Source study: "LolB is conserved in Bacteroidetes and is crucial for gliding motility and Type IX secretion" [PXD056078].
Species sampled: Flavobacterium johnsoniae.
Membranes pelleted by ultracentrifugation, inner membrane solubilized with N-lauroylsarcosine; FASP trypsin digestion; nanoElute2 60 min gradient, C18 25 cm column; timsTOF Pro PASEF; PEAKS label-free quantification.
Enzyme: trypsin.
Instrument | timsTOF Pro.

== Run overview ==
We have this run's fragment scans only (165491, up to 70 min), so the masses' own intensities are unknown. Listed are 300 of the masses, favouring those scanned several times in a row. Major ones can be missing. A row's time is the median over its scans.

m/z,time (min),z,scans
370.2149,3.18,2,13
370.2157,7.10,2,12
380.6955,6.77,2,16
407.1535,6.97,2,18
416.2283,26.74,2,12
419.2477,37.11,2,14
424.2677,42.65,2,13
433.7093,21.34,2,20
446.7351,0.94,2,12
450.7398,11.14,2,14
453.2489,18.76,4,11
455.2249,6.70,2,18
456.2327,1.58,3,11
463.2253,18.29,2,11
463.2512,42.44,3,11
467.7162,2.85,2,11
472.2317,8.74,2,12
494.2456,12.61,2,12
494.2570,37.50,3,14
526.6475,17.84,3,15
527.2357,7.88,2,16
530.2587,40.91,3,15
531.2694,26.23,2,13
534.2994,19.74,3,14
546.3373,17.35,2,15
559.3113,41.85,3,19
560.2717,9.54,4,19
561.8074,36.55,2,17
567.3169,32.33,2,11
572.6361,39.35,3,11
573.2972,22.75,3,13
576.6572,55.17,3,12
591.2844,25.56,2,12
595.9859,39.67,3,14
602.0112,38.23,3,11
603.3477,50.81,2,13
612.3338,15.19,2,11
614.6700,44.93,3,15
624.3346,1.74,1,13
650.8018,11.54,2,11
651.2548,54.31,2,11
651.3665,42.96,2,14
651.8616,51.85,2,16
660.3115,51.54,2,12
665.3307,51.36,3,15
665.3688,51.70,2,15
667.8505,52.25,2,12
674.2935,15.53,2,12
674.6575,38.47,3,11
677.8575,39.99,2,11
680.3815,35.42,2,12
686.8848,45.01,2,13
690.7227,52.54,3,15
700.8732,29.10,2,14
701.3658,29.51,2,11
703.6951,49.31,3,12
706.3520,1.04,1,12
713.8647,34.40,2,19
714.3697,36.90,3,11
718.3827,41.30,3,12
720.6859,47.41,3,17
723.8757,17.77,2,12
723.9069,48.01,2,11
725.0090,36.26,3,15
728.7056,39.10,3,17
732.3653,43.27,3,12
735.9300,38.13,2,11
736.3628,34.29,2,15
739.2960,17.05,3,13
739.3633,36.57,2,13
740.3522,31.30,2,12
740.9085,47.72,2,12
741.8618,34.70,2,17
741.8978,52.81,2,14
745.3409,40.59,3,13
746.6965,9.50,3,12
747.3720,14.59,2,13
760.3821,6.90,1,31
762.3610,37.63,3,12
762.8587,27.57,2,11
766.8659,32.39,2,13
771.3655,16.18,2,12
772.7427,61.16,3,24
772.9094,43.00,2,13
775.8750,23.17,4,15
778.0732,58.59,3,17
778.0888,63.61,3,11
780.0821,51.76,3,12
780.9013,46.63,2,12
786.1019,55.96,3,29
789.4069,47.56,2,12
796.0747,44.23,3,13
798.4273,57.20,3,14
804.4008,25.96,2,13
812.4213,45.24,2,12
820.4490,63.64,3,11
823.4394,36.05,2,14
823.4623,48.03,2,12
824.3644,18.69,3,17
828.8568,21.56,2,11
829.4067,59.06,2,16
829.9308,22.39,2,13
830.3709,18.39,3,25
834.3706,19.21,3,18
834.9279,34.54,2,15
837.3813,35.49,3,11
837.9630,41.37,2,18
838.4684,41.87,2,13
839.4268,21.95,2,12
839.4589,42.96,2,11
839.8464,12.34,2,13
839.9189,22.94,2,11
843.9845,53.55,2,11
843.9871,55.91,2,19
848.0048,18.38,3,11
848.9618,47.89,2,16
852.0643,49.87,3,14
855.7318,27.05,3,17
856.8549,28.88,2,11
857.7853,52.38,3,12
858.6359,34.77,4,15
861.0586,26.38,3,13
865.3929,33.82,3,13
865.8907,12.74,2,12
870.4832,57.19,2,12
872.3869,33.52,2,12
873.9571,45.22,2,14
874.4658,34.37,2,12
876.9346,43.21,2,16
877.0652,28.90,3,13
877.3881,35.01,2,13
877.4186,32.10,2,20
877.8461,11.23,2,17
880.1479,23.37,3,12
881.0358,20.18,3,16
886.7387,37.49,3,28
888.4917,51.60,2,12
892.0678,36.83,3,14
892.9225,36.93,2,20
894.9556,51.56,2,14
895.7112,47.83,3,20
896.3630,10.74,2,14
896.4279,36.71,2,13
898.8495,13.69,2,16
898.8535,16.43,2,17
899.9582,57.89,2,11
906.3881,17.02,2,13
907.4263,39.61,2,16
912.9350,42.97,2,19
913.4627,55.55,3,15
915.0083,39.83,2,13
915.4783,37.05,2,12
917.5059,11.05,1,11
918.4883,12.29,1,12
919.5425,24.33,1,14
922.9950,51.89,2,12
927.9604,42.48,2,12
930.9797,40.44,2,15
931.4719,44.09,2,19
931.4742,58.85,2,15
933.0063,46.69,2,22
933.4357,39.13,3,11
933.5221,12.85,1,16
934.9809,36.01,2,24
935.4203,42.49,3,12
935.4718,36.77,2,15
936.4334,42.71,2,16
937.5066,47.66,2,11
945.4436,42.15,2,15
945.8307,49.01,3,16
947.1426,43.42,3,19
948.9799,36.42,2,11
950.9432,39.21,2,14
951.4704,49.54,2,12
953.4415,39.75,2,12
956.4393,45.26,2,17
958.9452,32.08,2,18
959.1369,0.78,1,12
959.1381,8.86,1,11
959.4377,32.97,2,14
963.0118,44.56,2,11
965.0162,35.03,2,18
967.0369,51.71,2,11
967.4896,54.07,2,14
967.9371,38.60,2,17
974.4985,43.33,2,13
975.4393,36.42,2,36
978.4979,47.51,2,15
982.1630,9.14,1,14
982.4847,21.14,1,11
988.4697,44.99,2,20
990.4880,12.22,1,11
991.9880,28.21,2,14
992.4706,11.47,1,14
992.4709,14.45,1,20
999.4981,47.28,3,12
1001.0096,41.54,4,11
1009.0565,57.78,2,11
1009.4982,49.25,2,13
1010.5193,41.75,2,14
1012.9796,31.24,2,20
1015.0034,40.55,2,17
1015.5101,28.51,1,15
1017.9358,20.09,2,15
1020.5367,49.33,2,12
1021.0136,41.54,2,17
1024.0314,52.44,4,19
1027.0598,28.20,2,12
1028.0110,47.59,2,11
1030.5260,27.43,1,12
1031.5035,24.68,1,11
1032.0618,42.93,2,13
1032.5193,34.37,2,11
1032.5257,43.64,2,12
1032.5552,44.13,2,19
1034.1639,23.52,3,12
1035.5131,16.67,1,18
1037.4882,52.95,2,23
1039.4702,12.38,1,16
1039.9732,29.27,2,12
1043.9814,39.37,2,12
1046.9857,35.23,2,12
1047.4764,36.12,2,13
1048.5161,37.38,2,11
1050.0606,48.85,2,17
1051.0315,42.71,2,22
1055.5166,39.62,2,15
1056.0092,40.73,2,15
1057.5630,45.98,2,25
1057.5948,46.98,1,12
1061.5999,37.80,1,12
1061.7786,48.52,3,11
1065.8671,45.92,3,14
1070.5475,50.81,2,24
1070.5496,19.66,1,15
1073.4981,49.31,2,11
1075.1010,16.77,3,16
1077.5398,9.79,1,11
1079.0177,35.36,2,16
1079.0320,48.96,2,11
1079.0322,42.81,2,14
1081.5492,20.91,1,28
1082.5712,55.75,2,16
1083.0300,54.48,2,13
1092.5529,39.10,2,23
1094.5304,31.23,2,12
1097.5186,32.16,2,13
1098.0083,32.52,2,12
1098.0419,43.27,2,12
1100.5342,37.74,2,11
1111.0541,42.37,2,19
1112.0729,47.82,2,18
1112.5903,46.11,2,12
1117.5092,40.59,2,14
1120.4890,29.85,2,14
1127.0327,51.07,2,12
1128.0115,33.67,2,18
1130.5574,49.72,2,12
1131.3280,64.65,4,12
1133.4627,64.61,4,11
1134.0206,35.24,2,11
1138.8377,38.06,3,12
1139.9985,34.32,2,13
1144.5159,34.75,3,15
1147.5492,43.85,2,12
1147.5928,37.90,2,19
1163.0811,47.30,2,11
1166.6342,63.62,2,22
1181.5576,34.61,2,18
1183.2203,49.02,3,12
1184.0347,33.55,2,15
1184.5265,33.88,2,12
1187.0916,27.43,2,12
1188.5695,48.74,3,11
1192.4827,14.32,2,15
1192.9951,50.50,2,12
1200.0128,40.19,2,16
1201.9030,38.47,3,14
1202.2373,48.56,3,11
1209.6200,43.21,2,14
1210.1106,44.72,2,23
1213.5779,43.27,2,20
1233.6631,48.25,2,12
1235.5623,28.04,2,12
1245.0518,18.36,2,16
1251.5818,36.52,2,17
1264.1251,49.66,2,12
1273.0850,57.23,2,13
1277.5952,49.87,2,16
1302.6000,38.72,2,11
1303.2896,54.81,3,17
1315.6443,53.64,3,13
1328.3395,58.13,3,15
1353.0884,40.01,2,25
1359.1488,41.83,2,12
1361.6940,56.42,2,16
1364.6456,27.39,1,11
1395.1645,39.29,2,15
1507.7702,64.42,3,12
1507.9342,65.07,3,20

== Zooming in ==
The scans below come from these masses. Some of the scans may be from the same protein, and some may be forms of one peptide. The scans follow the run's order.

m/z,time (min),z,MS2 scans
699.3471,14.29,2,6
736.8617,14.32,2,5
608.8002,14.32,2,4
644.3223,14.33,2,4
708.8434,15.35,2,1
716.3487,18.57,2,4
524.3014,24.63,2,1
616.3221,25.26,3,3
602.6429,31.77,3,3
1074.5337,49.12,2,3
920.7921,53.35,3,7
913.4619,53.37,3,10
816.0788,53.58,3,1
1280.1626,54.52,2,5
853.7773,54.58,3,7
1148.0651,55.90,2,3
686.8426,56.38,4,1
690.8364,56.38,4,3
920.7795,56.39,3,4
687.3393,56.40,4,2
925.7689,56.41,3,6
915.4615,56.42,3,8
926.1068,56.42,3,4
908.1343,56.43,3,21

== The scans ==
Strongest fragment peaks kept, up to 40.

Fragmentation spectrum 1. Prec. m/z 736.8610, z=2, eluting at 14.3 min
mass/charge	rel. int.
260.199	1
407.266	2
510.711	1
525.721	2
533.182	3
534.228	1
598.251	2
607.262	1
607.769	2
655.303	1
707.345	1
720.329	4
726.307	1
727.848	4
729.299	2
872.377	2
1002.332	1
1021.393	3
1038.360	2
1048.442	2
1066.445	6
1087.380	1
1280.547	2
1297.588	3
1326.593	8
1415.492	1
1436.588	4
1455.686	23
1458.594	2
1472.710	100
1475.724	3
Ion assignments: 260.199 -> y2 +LK | 407.266 -> y3 +F | 872.377 -> b7 | 1066.445 -> b8 +H(+57.02) | 607.262 -> b9(2+) +F | 1326.593 -> b10 +L | 726.307 -> b6-NH3 | 1048.442 -> b8-H2O | 598.251 -> b9-H2O(2+) | 655.303 -> b10-NH3(2+) | 727.848 -> p-H2O(2+) | 1472.710 -> p
Candidates, best first:
* QAEEEREH(+57.02)FLK - very low

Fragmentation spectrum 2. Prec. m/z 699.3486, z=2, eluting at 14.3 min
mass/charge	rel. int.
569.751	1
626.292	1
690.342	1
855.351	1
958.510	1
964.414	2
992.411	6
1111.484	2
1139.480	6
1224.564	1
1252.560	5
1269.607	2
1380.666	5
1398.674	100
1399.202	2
Ion assignments: 958.510 -> y7 | 1269.607 -> y10 +AE(-18.01)E | 569.751 -> b9(2+) | 626.292 -> b10(2+) +L | 690.342 -> p-H2O(2+)
Candidates, best first:
* QAE(-18.01)EEREHFLK - very low
* QAEE(-18.01)EREHFLK - very low
The doubt is over which residue is modified.

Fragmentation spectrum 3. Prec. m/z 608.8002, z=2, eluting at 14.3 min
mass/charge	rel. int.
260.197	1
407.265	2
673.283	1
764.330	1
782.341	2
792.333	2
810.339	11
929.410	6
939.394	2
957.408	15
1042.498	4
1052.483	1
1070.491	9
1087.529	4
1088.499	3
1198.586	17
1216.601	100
Ion assignments: 260.197 -> y2 +LK | 407.265 -> y3 +F | 673.283 -> b5 | 810.339 -> b6 +H | 957.408 -> b7 +F | 1070.491 -> b8 +L | 792.333 -> b6-H2O | 939.394 -> b7-H2O | 1052.483 -> b8-H2O | 782.341 -> a6 | 929.410 -> a7 | 1042.498 -> a8 | 1216.601 -> p
Candidates, best first:
* EEEREHFLK - high

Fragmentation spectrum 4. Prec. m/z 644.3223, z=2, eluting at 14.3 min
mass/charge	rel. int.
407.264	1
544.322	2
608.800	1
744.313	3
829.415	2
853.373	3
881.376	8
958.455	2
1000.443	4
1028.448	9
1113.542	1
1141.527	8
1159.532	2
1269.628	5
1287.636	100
Against scan 3, this peptide measures about 71.04 Da heavier. Shared peaks include that scan's y3. Shifted by that mass: that scan's b5 to 744.313 (b6 here), b6 to 881.376 (b7 here), b7 to 1028.448 (b8 here), b8 to 1141.527 (b9 here).
Ion assignments: 407.264 -> y3 +FLK | 544.322 -> y4 +H | 608.800 -> y9(2+) | 744.313 -> b6 | 881.376 -> b7 +H | 1028.448 -> b8 +F | 1141.527 -> b9 +L | 853.373 -> a7 | 1000.443 -> a8 | 1287.636 -> p
Candidates, best first:
* AEEEREHFLK - high

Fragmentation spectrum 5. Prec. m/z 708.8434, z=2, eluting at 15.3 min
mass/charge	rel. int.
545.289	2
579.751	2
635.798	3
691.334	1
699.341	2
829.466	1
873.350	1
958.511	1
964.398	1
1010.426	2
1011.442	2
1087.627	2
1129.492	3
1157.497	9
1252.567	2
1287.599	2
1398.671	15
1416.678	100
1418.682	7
Against scan 4, this peptide measures about 129.04 Da heavier. Moved by the same mass: that scan's b6 to 873.350 (b7 here), b7 to 1010.426 (b8 here), b8 to 1157.497 (b9 here).
Ion assignments: 829.466 -> y6 | 958.511 -> y7 +E | 873.350 -> b7 | 1010.426 -> b8 +H | 1157.497 -> b9 +F | 635.798 -> b10(2+) +L | 1252.567 -> b10-H2O | 1129.492 -> a9 | 1416.678 -> p
Candidates, best first:
* Q(+0.98)AEEEREHFLK - fairly high

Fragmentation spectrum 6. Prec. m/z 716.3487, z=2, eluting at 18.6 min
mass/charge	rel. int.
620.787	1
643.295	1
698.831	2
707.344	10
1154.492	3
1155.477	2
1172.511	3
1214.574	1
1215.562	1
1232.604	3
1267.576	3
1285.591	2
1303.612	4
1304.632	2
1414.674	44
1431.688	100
Ion assignments: 1232.604 -> y9 | 1303.612 -> y10 +A | 1172.511 -> b9 | 1285.591 -> b10 +L | 643.295 -> b10(2+) | 1214.574 -> y9-H2O | 1215.562 -> y9-NH3 | 1154.492 -> b9-H2O | 1155.477 -> b9-NH3 | 1267.576 -> b10-H2O | 707.344 -> p-H2O(2+)
Candidates, best first:
* QAEEEREH(+15.99)FLK - very low

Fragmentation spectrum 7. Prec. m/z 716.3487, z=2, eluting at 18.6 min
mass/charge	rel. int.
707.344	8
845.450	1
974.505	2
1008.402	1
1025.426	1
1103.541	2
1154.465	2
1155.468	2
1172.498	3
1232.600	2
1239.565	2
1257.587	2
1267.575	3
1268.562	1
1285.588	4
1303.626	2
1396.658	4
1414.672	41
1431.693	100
Against scan 4, this peptide measures about 144.05 Da heavier. Moved by the same mass: that scan's b7 to 1025.426 (b8 here), b8 to 1172.498 (b9 here), b9 to 1285.588 (b10 here).
Ion assignments: 845.450 -> y6 | 974.505 -> y7 +E | 1103.541 -> y8 +E | 1232.600 -> y9 +E | 1303.626 -> y10 +A | 1025.426 -> b8 | 1172.498 -> b9 +F | 1285.588 -> b10 +L | 1008.402 -> b8-NH3 | 1154.465 -> b9-H2O | 1155.468 -> b9-NH3 | 1267.575 -> b10-H2O | 1268.562 -> b10-NH3 | 1257.587 -> a10 | 707.344 -> p-H2O(2+) | 1431.693 -> p
Candidates, best first:
* QAEEEREH(+15.99)FLK - medium

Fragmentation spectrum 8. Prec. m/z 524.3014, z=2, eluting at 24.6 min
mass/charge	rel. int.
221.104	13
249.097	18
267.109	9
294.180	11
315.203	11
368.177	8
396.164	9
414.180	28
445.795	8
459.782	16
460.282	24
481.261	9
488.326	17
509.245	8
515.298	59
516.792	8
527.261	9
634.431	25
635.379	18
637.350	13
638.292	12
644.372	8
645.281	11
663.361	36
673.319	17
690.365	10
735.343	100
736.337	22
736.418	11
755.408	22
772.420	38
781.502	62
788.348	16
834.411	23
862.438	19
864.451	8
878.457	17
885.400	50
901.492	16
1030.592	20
Ion assignments: 294.180 -> y2 +FK | 634.431 -> y5 +LKV | 781.502 -> y6 +F | 459.782 -> y7(2+) +H | 267.109 -> b2 +EH | 414.180 -> b3 +F | 527.261 -> b4 +L | 901.492 -> b7 +KVF | 249.097 -> b2-H2O | 396.164 -> b3-H2O | 509.245 -> b4-H2O | 637.350 -> b5-H2O | 736.418 -> b6-H2O | 515.298 -> p-H2O(2+) | 488.326 -> internal FLKV
Candidates, best first:
* EHFLKVFK - high

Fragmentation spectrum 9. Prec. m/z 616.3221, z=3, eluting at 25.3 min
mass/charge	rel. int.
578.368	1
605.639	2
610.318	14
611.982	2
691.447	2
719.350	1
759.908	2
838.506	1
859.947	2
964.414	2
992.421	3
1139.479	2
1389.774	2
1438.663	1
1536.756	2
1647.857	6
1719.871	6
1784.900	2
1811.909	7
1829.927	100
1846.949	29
Ion assignments: 578.368 -> y4 | 691.447 -> y5 +L | 838.506 -> y6 +F | 1389.774 -> y10 | 759.908 -> y11(2+) +E | 1647.857 -> y12 +E | 859.947 -> y13(2+) +A | 992.421 -> b8-NH3 | 1139.479 -> b9-NH3 | 719.350 -> b11-NH3(2+) | 1536.756 -> b12-NH3 | 610.318 -> p-H2O(3+) | 1846.949 -> p
Candidates, best first:
* QAEEEREHFLK(+57.02)VFK - medium

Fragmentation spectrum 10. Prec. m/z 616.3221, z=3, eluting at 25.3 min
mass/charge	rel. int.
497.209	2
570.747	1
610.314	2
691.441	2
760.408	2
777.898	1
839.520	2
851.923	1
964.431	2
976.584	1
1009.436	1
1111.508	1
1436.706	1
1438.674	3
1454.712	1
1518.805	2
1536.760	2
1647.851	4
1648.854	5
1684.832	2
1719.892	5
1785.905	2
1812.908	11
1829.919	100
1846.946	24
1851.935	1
Ion assignments: 691.441 -> y5 | 1518.805 -> y11 | 1647.851 -> y12 +E | 1009.436 -> b8 | 1454.712 -> b11 +FLK(+57.02) | 1436.706 -> b11-H2O | 1536.760 -> b12-NH3 | 610.314 -> p-H2O(3+) | 1846.946 -> p | 1648.854 -> y12+i
Candidates, best first:
* QAEEEREHFLK(+57.02)VFK - very low

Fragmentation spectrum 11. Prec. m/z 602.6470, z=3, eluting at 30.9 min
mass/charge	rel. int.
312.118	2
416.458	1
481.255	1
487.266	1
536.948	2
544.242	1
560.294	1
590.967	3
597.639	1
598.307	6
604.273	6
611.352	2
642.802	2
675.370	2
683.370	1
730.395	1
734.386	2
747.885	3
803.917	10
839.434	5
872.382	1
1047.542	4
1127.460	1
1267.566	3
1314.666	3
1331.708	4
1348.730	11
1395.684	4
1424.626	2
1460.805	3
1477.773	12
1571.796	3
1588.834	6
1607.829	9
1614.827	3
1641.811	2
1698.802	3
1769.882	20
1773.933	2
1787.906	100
Ion assignments: 1348.730 -> y10 | 1477.773 -> y11 +E | 803.917 -> y12(2+) +E | 839.434 -> y13(2+) +A | 872.382 -> b7 | 1331.708 -> y10-NH3 | 730.395 -> y11-H2O(2+) | 1588.834 -> y12-H2O | 312.118 -> b3-NH3 | 1267.566 -> b10-H2O | 1395.684 -> b11-H2O | 747.885 -> b12-H2O(2+) | 1641.811 -> b13-H2O
Candidates, best first:
* QAEEEREH(+15.99)FLKVFK - very low

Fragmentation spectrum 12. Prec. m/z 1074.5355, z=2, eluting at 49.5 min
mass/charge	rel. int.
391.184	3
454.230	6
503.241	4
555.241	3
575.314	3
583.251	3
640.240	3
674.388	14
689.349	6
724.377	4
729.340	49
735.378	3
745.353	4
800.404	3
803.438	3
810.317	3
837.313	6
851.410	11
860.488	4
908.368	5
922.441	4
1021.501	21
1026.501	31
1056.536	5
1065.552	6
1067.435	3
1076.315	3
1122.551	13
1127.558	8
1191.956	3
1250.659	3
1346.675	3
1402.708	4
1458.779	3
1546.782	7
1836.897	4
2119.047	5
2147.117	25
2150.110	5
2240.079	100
Ion assignments: 503.241 -> y4 | 729.340 -> y6 +PE | 1026.501 -> y9 +PSI | 1127.558 -> y10 +T | 851.410 -> b8 | 922.441 -> b9 +A | 1021.501 -> b10 +V | 1122.551 -> b11 +T | 454.230 -> internal PEVQ
Candidates, best first:
* YITDMGGIAVTPSIPEVQQE - fairly high

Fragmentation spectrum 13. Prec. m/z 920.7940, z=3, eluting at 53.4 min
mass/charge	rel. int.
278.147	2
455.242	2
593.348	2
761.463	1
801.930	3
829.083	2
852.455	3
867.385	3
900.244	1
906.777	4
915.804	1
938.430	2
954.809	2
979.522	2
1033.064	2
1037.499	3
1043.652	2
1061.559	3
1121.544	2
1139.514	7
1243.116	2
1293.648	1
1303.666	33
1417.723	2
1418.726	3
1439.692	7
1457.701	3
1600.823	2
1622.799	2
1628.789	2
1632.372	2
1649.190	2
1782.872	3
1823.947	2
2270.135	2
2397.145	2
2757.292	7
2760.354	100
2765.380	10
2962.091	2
Ion assignments: none made
Candidates, best first: unassigned

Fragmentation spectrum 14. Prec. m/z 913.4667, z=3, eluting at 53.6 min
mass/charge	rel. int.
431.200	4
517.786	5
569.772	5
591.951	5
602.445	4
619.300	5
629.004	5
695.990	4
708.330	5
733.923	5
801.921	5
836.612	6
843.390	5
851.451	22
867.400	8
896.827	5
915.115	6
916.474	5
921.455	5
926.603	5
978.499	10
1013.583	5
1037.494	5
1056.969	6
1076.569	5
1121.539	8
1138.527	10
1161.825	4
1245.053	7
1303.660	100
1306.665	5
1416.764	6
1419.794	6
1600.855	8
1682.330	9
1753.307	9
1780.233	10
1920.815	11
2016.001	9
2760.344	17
Ion assignments: 978.499 -> y8 | 1303.660 -> y11 +PEV | 1416.764 -> y12 +I | 1600.855 -> y14 +PS | 851.451 -> y15(2+) +T | 867.400 -> b8 | 1037.494 -> b10 +AV | 1138.527 -> b11 +T
Candidates, best first:
* YITDM(+15.99)GGIAVTPSIPEVQQEFASLR - fairly high

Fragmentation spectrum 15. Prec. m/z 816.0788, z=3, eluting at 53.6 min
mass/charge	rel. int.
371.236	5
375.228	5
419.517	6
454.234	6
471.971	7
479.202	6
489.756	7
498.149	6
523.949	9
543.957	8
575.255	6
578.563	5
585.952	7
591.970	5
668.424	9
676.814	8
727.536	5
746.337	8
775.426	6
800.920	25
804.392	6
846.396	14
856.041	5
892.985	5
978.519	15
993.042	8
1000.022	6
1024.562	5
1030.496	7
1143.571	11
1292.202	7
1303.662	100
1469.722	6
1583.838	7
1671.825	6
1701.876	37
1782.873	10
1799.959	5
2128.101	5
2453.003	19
Ion assignments: 375.228 -> y3 +SLR | 978.519 -> y8 | 489.756 -> y8(2+) | 1303.662 -> y11 +PEV | 800.920 -> y14(2+) +PSI | 1701.876 -> y15 +T | 993.042 -> y18(2+) +IAV | 575.255 -> b6 | 846.396 -> b9 +AVT | 1030.496 -> b11 +PS | 1143.571 -> b12 +I | 1583.838 -> y14-NH3
Candidates, best first:
* TDMGGIAVTPSIPEVQQEFASLR - fairly high

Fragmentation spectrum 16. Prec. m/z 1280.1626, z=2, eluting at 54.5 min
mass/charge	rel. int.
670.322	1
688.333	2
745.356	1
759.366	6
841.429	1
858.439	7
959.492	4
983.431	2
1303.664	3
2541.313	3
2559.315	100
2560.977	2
Compared with scan 14, the neutral mass is about 179.07 Da lighter. Recurring here: that scan's y11. Shifted by that mass: that scan's b8 to 688.333 (b7 here), b10 to 858.439 (b9 here).
Ion assignments: 1303.664 -> y11 | 688.333 -> b7 | 759.366 -> b8 +A | 858.439 -> b9 +V | 959.492 -> b10 +T | 670.322 -> b7-H2O | 2559.315 -> p
Candidates, best first:
* ITDMGGIAVTPSIPEVQQEFASLR - low

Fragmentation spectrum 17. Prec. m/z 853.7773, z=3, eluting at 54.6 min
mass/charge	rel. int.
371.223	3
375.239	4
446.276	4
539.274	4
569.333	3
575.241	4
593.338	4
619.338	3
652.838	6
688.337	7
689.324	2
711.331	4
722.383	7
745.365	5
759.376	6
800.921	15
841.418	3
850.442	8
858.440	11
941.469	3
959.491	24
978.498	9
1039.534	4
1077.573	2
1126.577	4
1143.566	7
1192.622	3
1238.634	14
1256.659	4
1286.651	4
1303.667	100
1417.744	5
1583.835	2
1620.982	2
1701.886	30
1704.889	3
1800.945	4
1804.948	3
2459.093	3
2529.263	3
Against scan 15, the neutral mass is about 113.10 Da heavier. Recurring here: that scan's y8, y11, y14(2+) and y15. Moved by the same mass: that scan's b6 to 688.337 (b7 here), b9 to 959.491 (b10 here), b11 to 1143.566 (b12 here), b12 to 1256.659 (b13 here).
Ion assignments: 375.239 -> y3 +SLR | 446.276 -> y4 +A | 593.338 -> y5 +F | 722.383 -> y6 +E | 850.442 -> y7 +Q | 978.498 -> y8 +Q | 1077.573 -> y9 +V | 1303.667 -> y11 +PE | 800.921 -> y14(2+) +PSI | 1701.886 -> y15 +T | 1800.945 -> y16 +V | 575.241 -> b6 | 688.337 -> b7 +I | 759.376 -> b8 +A | 858.440 -> b9 +V | 959.491 -> b10 +T | 1143.566 -> b12 +PS | 1256.659 -> b13 +I | 1286.651 -> y11-NH3 | 1583.835 -> y14-NH3 | 941.469 -> b10-H2O | 1238.634 -> b13-H2O | 711.331 -> internal PEVQQE
Candidates, best first:
* ITDMGGIAVTPSIPEVQQEFASLR - high

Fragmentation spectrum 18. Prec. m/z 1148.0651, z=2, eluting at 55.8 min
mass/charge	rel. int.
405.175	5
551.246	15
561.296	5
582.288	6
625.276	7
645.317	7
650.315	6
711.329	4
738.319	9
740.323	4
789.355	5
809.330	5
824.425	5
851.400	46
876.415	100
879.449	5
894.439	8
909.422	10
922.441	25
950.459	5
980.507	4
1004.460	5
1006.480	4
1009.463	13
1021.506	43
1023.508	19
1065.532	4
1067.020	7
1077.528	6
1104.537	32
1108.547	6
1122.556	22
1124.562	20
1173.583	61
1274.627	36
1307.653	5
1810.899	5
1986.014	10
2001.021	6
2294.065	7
Against scan 12, the neutral mass is about 147.06 Da heavier. Shared peaks include scan 12's b8, b9, b10 and b11. Shifted by that mass: scan 12's y4 to 650.315 (y5 here), y6 to 876.415 (y7 here), y9 to 1173.583 (y10 here), y10 to 1274.627 (y11 here).
Ion assignments: 551.246 -> y4 | 650.315 -> y5 +V | 876.415 -> y7 +PE | 1173.583 -> y10 +PSI | 1274.627 -> y11 +T | 738.319 -> b7 | 851.400 -> b8 +I | 922.441 -> b9 +A | 1021.506 -> b10 +V | 1122.556 -> b11 +T | 2001.021 -> b19 | 405.175 -> y3-H2O | 1104.537 -> b11-H2O | 894.439 -> a9 | 582.288 -> internal PEVQQ | 711.329 -> internal PEVQQE
Candidates, best first:
* YITDMGGIAVTPSIPEVQQEF - fairly high

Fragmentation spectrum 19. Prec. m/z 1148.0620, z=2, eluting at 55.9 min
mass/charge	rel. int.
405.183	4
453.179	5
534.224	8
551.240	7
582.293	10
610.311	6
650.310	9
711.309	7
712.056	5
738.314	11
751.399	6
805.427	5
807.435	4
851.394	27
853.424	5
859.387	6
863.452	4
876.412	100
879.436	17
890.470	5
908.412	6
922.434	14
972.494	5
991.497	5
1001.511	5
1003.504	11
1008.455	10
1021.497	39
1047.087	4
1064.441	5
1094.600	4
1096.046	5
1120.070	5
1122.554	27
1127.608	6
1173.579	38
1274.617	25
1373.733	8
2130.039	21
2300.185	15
The same precursor as scan 18 and at about the same time. Shared peaks include that scan's b9, b10, b11, y4, y5, y7, y10 and y11.
Ion assignments: 551.240 -> y4 | 650.310 -> y5 +V | 876.412 -> y7 +PE | 1173.579 -> y10 +PSI | 1274.617 -> y11 +T | 738.314 -> b7 | 851.394 -> b8 +I | 922.434 -> b9 +A | 1021.497 -> b10 +V | 1122.554 -> b11 +T | 2130.039 -> b20 | 405.183 -> y3-H2O | 534.224 -> y4-NH3 | 859.387 -> y7-NH3 | 1003.504 -> b10-H2O
Candidates, best first:
* YITDMGGIAVTPSIPEVQQEF - fairly high

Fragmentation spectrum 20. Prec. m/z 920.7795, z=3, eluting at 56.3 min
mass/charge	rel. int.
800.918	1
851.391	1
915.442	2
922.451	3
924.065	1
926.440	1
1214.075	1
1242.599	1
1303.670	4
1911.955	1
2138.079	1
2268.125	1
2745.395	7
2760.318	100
Ion assignments: none made
Candidates, best first: none found

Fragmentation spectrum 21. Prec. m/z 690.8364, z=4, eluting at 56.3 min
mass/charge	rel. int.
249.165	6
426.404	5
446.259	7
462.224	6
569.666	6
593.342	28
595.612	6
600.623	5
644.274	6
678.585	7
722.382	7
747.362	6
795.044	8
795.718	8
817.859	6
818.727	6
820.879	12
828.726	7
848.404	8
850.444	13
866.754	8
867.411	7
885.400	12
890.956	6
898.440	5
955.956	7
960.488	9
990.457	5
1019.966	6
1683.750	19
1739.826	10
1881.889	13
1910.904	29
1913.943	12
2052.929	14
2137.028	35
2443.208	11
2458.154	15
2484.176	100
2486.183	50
Ion assignments: 593.342 -> y5 | 722.382 -> y6 +E | 850.444 -> y7 +Q | 1739.826 -> y15 | 2137.028 -> y20 | 2484.176 -> y23 +TDM | 1683.750 -> b16 | 1910.904 -> b18 +VQ | 960.488 -> y8-H2O
Candidates, best first:
* YITDMGGIAVTPSIPEVQQEFASLR with a calcium ion in place of two protons (+37.947 Da) (unlocalised) - low

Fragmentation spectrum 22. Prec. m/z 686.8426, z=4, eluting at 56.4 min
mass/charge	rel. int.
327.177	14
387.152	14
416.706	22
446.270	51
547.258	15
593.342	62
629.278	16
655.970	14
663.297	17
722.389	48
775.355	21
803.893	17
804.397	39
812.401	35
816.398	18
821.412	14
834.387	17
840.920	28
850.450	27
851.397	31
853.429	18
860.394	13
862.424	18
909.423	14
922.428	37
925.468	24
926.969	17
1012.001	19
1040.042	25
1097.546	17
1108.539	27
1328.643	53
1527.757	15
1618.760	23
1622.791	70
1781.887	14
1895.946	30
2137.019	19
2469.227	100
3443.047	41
Ion assignments: 446.270 -> y4 | 593.342 -> y5 +F | 722.389 -> y6 +E | 850.450 -> y7 +Q | 1622.791 -> y14 | 862.424 -> y15(2+) +T | 851.397 -> b8 | 922.428 -> b9 +A | 853.429 -> y15-H2O(2+)
Candidates, best first:
* YITDMGGIAVTPSIPEVQQEFASLR plus a sodium ion in place of a proton (+21.982 Da), site not determined - low

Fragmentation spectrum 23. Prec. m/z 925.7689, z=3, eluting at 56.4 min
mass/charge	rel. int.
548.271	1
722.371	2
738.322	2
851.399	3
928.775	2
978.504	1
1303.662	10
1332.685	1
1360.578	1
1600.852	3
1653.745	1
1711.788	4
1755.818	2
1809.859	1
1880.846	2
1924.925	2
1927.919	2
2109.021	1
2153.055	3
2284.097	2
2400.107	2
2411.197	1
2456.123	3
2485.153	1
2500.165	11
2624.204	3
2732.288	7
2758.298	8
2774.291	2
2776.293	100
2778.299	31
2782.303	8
Ion assignments: 722.371 -> y6 | 978.504 -> y8 +QQ | 1653.745 -> y14 | 1924.925 -> y17 +AVT | 738.322 -> b7 | 851.399 -> b8 +I
Candidates, best first:
* YITDMGGIAVTPSIPEVQQEFASLR with an iron(III) ion in place of three protons (+52.911 Da); the site is not settled - low

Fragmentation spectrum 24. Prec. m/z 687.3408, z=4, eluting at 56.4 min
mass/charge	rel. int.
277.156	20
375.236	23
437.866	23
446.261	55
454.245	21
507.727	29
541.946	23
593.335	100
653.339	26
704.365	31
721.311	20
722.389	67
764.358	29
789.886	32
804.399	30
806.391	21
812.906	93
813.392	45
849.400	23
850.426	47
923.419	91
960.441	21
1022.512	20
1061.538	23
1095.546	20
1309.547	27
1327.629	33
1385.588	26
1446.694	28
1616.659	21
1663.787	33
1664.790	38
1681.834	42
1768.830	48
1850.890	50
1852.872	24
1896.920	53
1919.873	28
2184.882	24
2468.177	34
Ion assignments: 375.236 -> y3 +SLR | 593.335 -> y5 +FA | 722.389 -> y6 +E | 850.426 -> y7 +Q | 1327.629 -> y11 | 764.358 -> y13(2+) +SI | 812.906 -> y14(2+) +P | 277.156 -> b2 +YI | 1768.830 -> b17 | 1896.920 -> b18 +Q | 704.365 -> y6-H2O | 804.399 -> y14-NH3(2+)
Candidates, best first:
* YITDMGGIAVTPSIPEVQQEFASLR and an aluminium ion in place of three protons (+23.958 Da), position not fixed by the fragments - low

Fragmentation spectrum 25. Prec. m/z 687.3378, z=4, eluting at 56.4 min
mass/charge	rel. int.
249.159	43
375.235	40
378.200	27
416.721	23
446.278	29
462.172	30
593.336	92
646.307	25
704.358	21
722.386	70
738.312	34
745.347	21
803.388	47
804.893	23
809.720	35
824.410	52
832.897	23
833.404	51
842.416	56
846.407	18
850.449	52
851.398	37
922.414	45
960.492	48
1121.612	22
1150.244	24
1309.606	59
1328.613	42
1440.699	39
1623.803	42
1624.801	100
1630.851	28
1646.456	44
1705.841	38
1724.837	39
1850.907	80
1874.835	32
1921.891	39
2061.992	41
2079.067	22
Ion assignments: 375.235 -> y3 +SLR | 446.278 -> y4 +A | 593.336 -> y5 +F | 722.386 -> y6 +E | 850.449 -> y7 +Q | 1440.699 -> y12 | 1624.801 -> y14 +PS | 378.200 -> b3 +YIT | 738.312 -> b7 | 851.398 -> b8 +I | 833.404 -> y7-NH3 | 416.721 -> y7-H2O(2+) | 960.492 -> y8-H2O | 1309.606 -> y11-H2O | 249.159 -> a2
Candidates, best first:
* YITDMGGIAVTPSIPEVQQEFASLR, carrying an aluminium ion in place of three protons (+23.958 Da) at an undetermined site - low

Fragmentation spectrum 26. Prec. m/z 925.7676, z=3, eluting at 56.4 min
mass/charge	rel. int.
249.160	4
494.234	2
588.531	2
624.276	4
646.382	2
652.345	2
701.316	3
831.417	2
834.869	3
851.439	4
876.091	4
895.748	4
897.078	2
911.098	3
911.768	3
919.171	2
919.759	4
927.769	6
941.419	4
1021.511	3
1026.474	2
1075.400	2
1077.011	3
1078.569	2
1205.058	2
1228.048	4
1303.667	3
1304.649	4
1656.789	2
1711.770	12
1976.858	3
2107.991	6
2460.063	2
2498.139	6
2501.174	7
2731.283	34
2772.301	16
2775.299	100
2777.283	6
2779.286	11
Ion assignments: none made
Candidates, best first: none found

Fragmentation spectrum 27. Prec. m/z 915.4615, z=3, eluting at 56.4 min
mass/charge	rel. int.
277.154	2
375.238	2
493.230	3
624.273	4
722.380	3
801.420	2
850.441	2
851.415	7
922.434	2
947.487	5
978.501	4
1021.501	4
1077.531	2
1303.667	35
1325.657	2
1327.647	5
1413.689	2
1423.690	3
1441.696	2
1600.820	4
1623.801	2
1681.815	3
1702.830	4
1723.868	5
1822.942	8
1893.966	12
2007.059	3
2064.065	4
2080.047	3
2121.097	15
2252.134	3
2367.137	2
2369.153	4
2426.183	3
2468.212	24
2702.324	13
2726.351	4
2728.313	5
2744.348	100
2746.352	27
Ion assignments: none made
Candidates, best first: unknown

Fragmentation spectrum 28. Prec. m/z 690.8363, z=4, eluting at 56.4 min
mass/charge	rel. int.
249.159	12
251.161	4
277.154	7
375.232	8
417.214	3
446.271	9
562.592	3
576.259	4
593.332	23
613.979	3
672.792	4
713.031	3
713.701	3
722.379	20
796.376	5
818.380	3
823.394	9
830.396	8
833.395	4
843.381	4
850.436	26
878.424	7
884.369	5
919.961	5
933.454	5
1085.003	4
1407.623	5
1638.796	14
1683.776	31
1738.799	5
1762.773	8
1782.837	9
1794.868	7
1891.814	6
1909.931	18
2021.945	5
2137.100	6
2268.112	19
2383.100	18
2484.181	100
Compared with scan 17, the neutral mass is about 201.01 Da heavier. Recurring here: scan 17's y3, y4, y5, y6 and y7.
Ion assignments: 375.232 -> y3 +SLR | 446.271 -> y4 +A | 593.332 -> y5 +F | 722.379 -> y6 +E | 850.436 -> y7 +Q | 1638.796 -> y14 | 919.961 -> y16(2+) +VT | 1909.931 -> y17 +A | 2137.100 -> y20 +GGI | 2268.112 -> y21 +M | 2383.100 -> y22 +D | 2484.181 -> y23 +T | 277.154 -> b2 +YI | 1683.776 -> b16 | 1782.837 -> b17 +V | 417.214 -> y7-NH3(2+) | 833.395 -> b8-H2O | 2021.945 -> b19-NH3 | 249.159 -> a2
Candidates, best first:
* YITDMGGIAVTPSIPEVQQEFASLR with a calcium ion in place of two protons (+37.947 Da); the site is not settled - fairly high

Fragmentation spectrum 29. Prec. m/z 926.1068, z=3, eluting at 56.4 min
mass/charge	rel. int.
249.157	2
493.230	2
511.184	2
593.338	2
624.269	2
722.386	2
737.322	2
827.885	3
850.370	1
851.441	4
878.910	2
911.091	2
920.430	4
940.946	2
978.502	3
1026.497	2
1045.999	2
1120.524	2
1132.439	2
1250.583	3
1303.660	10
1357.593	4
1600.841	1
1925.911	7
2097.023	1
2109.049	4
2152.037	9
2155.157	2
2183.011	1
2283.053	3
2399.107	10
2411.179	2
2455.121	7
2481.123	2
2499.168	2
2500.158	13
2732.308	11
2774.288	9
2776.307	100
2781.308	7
Ion assignments: 593.338 -> y5 | 722.386 -> y6 +E | 978.502 -> y8 +QQ | 1303.660 -> y11 +PEV | 1600.841 -> y14 +PSI | 851.441 -> y15(2+) +T | 2399.107 -> y22 | 2500.158 -> y23 +T | 1250.583 -> y23(2+) | 249.157 -> a2 | 920.430 -> p-NH3(3+) | 2776.307 -> p
Candidates, best first:
* YITDM(+15.99)GGIAVTPSIPEVQQEFASLR, carrying a calcium ion in place of two protons (+37.947 Da) at an undetermined site - low

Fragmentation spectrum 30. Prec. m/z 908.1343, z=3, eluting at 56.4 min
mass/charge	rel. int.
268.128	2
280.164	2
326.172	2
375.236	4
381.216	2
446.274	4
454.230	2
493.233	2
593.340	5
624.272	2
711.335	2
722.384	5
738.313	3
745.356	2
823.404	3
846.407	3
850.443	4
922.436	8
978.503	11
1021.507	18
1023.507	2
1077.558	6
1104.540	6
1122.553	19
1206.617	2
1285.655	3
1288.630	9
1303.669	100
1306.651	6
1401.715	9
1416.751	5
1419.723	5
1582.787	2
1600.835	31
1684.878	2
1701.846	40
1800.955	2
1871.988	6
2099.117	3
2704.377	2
Compared with scan 14, the neutral mass is about 16.00 Da lighter. Recurring here: that scan's y8, y11, y12 and y14. Shifted by that mass: that scan's b10 to 1021.507, b11 to 1122.553.
Ion assignments: 375.236 -> y3 +SLR | 446.274 -> y4 +A | 593.340 -> y5 +F | 722.384 -> y6 +E | 850.443 -> y7 +Q | 978.503 -> y8 +Q | 1206.617 -> y10 +EV | 1303.669 -> y11 +P | 1416.751 -> y12 +I | 1600.835 -> y14 +PS | 1800.955 -> y16 +VT | 1871.988 -> y17 +A | 2099.117 -> y20 +GGI | 493.233 -> b4 | 624.272 -> b5 +M | 738.313 -> b7 +GG | 922.436 -> b9 +IA | 1021.507 -> b10 +V | 1122.553 -> b11 +T | 1419.723 -> b14 +PSI | 1285.655 -> y11-H2O | 1104.540 -> b11-H2O | 1288.630 -> b13-H2O | 1401.715 -> b14-H2O | 326.172 -> internal PEV | 454.230 -> internal PEVQ | 711.335 -> internal PEVQQE
Candidates, best first:
* YITDMGGIAVTPSIPEVQQEFASLR - high

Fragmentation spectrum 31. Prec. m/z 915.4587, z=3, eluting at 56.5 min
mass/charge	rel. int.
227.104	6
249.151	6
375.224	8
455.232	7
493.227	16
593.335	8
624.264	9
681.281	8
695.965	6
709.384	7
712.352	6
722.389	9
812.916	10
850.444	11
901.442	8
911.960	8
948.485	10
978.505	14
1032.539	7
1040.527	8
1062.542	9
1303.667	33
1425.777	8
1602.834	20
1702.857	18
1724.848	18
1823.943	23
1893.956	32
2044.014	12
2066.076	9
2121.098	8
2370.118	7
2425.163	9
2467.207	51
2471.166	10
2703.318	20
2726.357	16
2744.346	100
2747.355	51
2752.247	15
Ion assignments: 593.335 -> y5 | 722.389 -> y6 +E | 850.444 -> y7 +Q | 978.505 -> y8 +Q | 911.960 -> y16(2+) | 1893.956 -> y17 +A | 1032.539 -> y19(2+) +GI | 2121.098 -> y20 +G | 493.227 -> b4 | 624.264 -> b5 +M | 681.281 -> b6 +G | 2370.118 -> b22 | 2744.346 -> p
Candidates, best first:
* YITDMGGIAVTPSIPEVQQEFASLR with a sodium ion in place of a proton (+21.982 Da) (unlocalised) - low

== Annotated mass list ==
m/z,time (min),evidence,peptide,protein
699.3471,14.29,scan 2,QAE(-18.01)EEREHFLK (only a guess),"Ferritin (A5FM49), if the peptide is right"
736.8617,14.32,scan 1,QAEEEREH(+57.02)FLK (only a guess),"Ferritin (A5FM49), if the peptide is right"
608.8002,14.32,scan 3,EEEREHFLK,Ferritin (A5FM49)
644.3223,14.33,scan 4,AEEEREHFLK,Ferritin (A5FM49)
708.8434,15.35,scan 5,Q(+0.98)AEEEREHFLK,Ferritin (A5FM49)
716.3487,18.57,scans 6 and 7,QAEEEREH(+15.99)FLK (uncertain),"Ferritin (A5FM49), if the peptide is right"
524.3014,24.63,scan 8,EHFLKVFK,Ferritin (A5FM49)
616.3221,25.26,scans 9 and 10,QAEEEREHFLK(+57.02)VFK (uncertain),"Ferritin (A5FM49), if the peptide is right"
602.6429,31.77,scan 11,QAEEEREH(+15.99)FLKVFK (only a guess),"Ferritin (A5FM49), if the peptide is right"
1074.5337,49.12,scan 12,YITDMGGIAVTPSIPEVQQE,Ferritin (A5FM49)
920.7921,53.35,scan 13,unlabelled,-
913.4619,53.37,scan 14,YITDM(+15.99)GGIAVTPSIPEVQQEFASLR,Ferritin (A5FM49)
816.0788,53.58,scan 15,TDMGGIAVTPSIPEVQQEFASLR,Ferritin (A5FM49)
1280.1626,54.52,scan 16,ITDMGGIAVTPSIPEVQQEFASLR (uncertain),"Ferritin (A5FM49), if the peptide is right"
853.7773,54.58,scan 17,ITDMGGIAVTPSIPEVQQEFASLR,Ferritin (A5FM49)
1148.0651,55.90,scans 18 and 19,YITDMGGIAVTPSIPEVQQEF,Ferritin (A5FM49)
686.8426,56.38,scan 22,"YITDMGGIAVTPSIPEVQQEFASLR plus a sodium ion in place of a proton (+21.982 Da), site not determined (only a guess)","Ferritin (A5FM49), if the peptide is right"
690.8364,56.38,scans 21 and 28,YITDMGGIAVTPSIPEVQQEFASLR + a calcium ion in place of two protons (+37.947 Da) (site open),Ferritin (A5FM49)
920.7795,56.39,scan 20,unlabelled,-
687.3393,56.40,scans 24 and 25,YITDMGGIAVTPSIPEVQQEFASLR with an aluminium ion in place of three protons (+23.958 Da) (unlocalised) (only a guess),"Ferritin (A5FM49), if the peptide is right"
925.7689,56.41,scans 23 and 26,YITDMGGIAVTPSIPEVQQEFASLR with an iron(III) ion in place of three protons (+52.911 Da); the site is not settled (only a guess),"Ferritin (A5FM49), if the peptide is right"
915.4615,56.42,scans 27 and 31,YITDMGGIAVTPSIPEVQQEFASLR with a sodium ion in place of a proton (+21.982 Da) (unlocalised) (only a guess),"Ferritin (A5FM49), if the peptide is right"
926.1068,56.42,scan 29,YITDM(+15.99)GGIAVTPSIPEVQQEFASLR with a calcium ion in place of two protons (+37.947 Da); the site is not settled (only a guess),"Ferritin (A5FM49), if the peptide is right"
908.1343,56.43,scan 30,YITDMGGIAVTPSIPEVQQEFASLR,Ferritin (A5FM49)

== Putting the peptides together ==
- Scans 3, 4, 5, 8, 12, 14, 15, 17, 18, 19, 28 and 30: 9 peptides of Ferritin (Fjoh_0690, A5FM49). These scans cover residues 55-93 of its 172 residues. Scans 1, 2, 6, 7, 9, 10, 11, 16, 21, 22, 23, 24, 25, 29 and 31 may belong here too.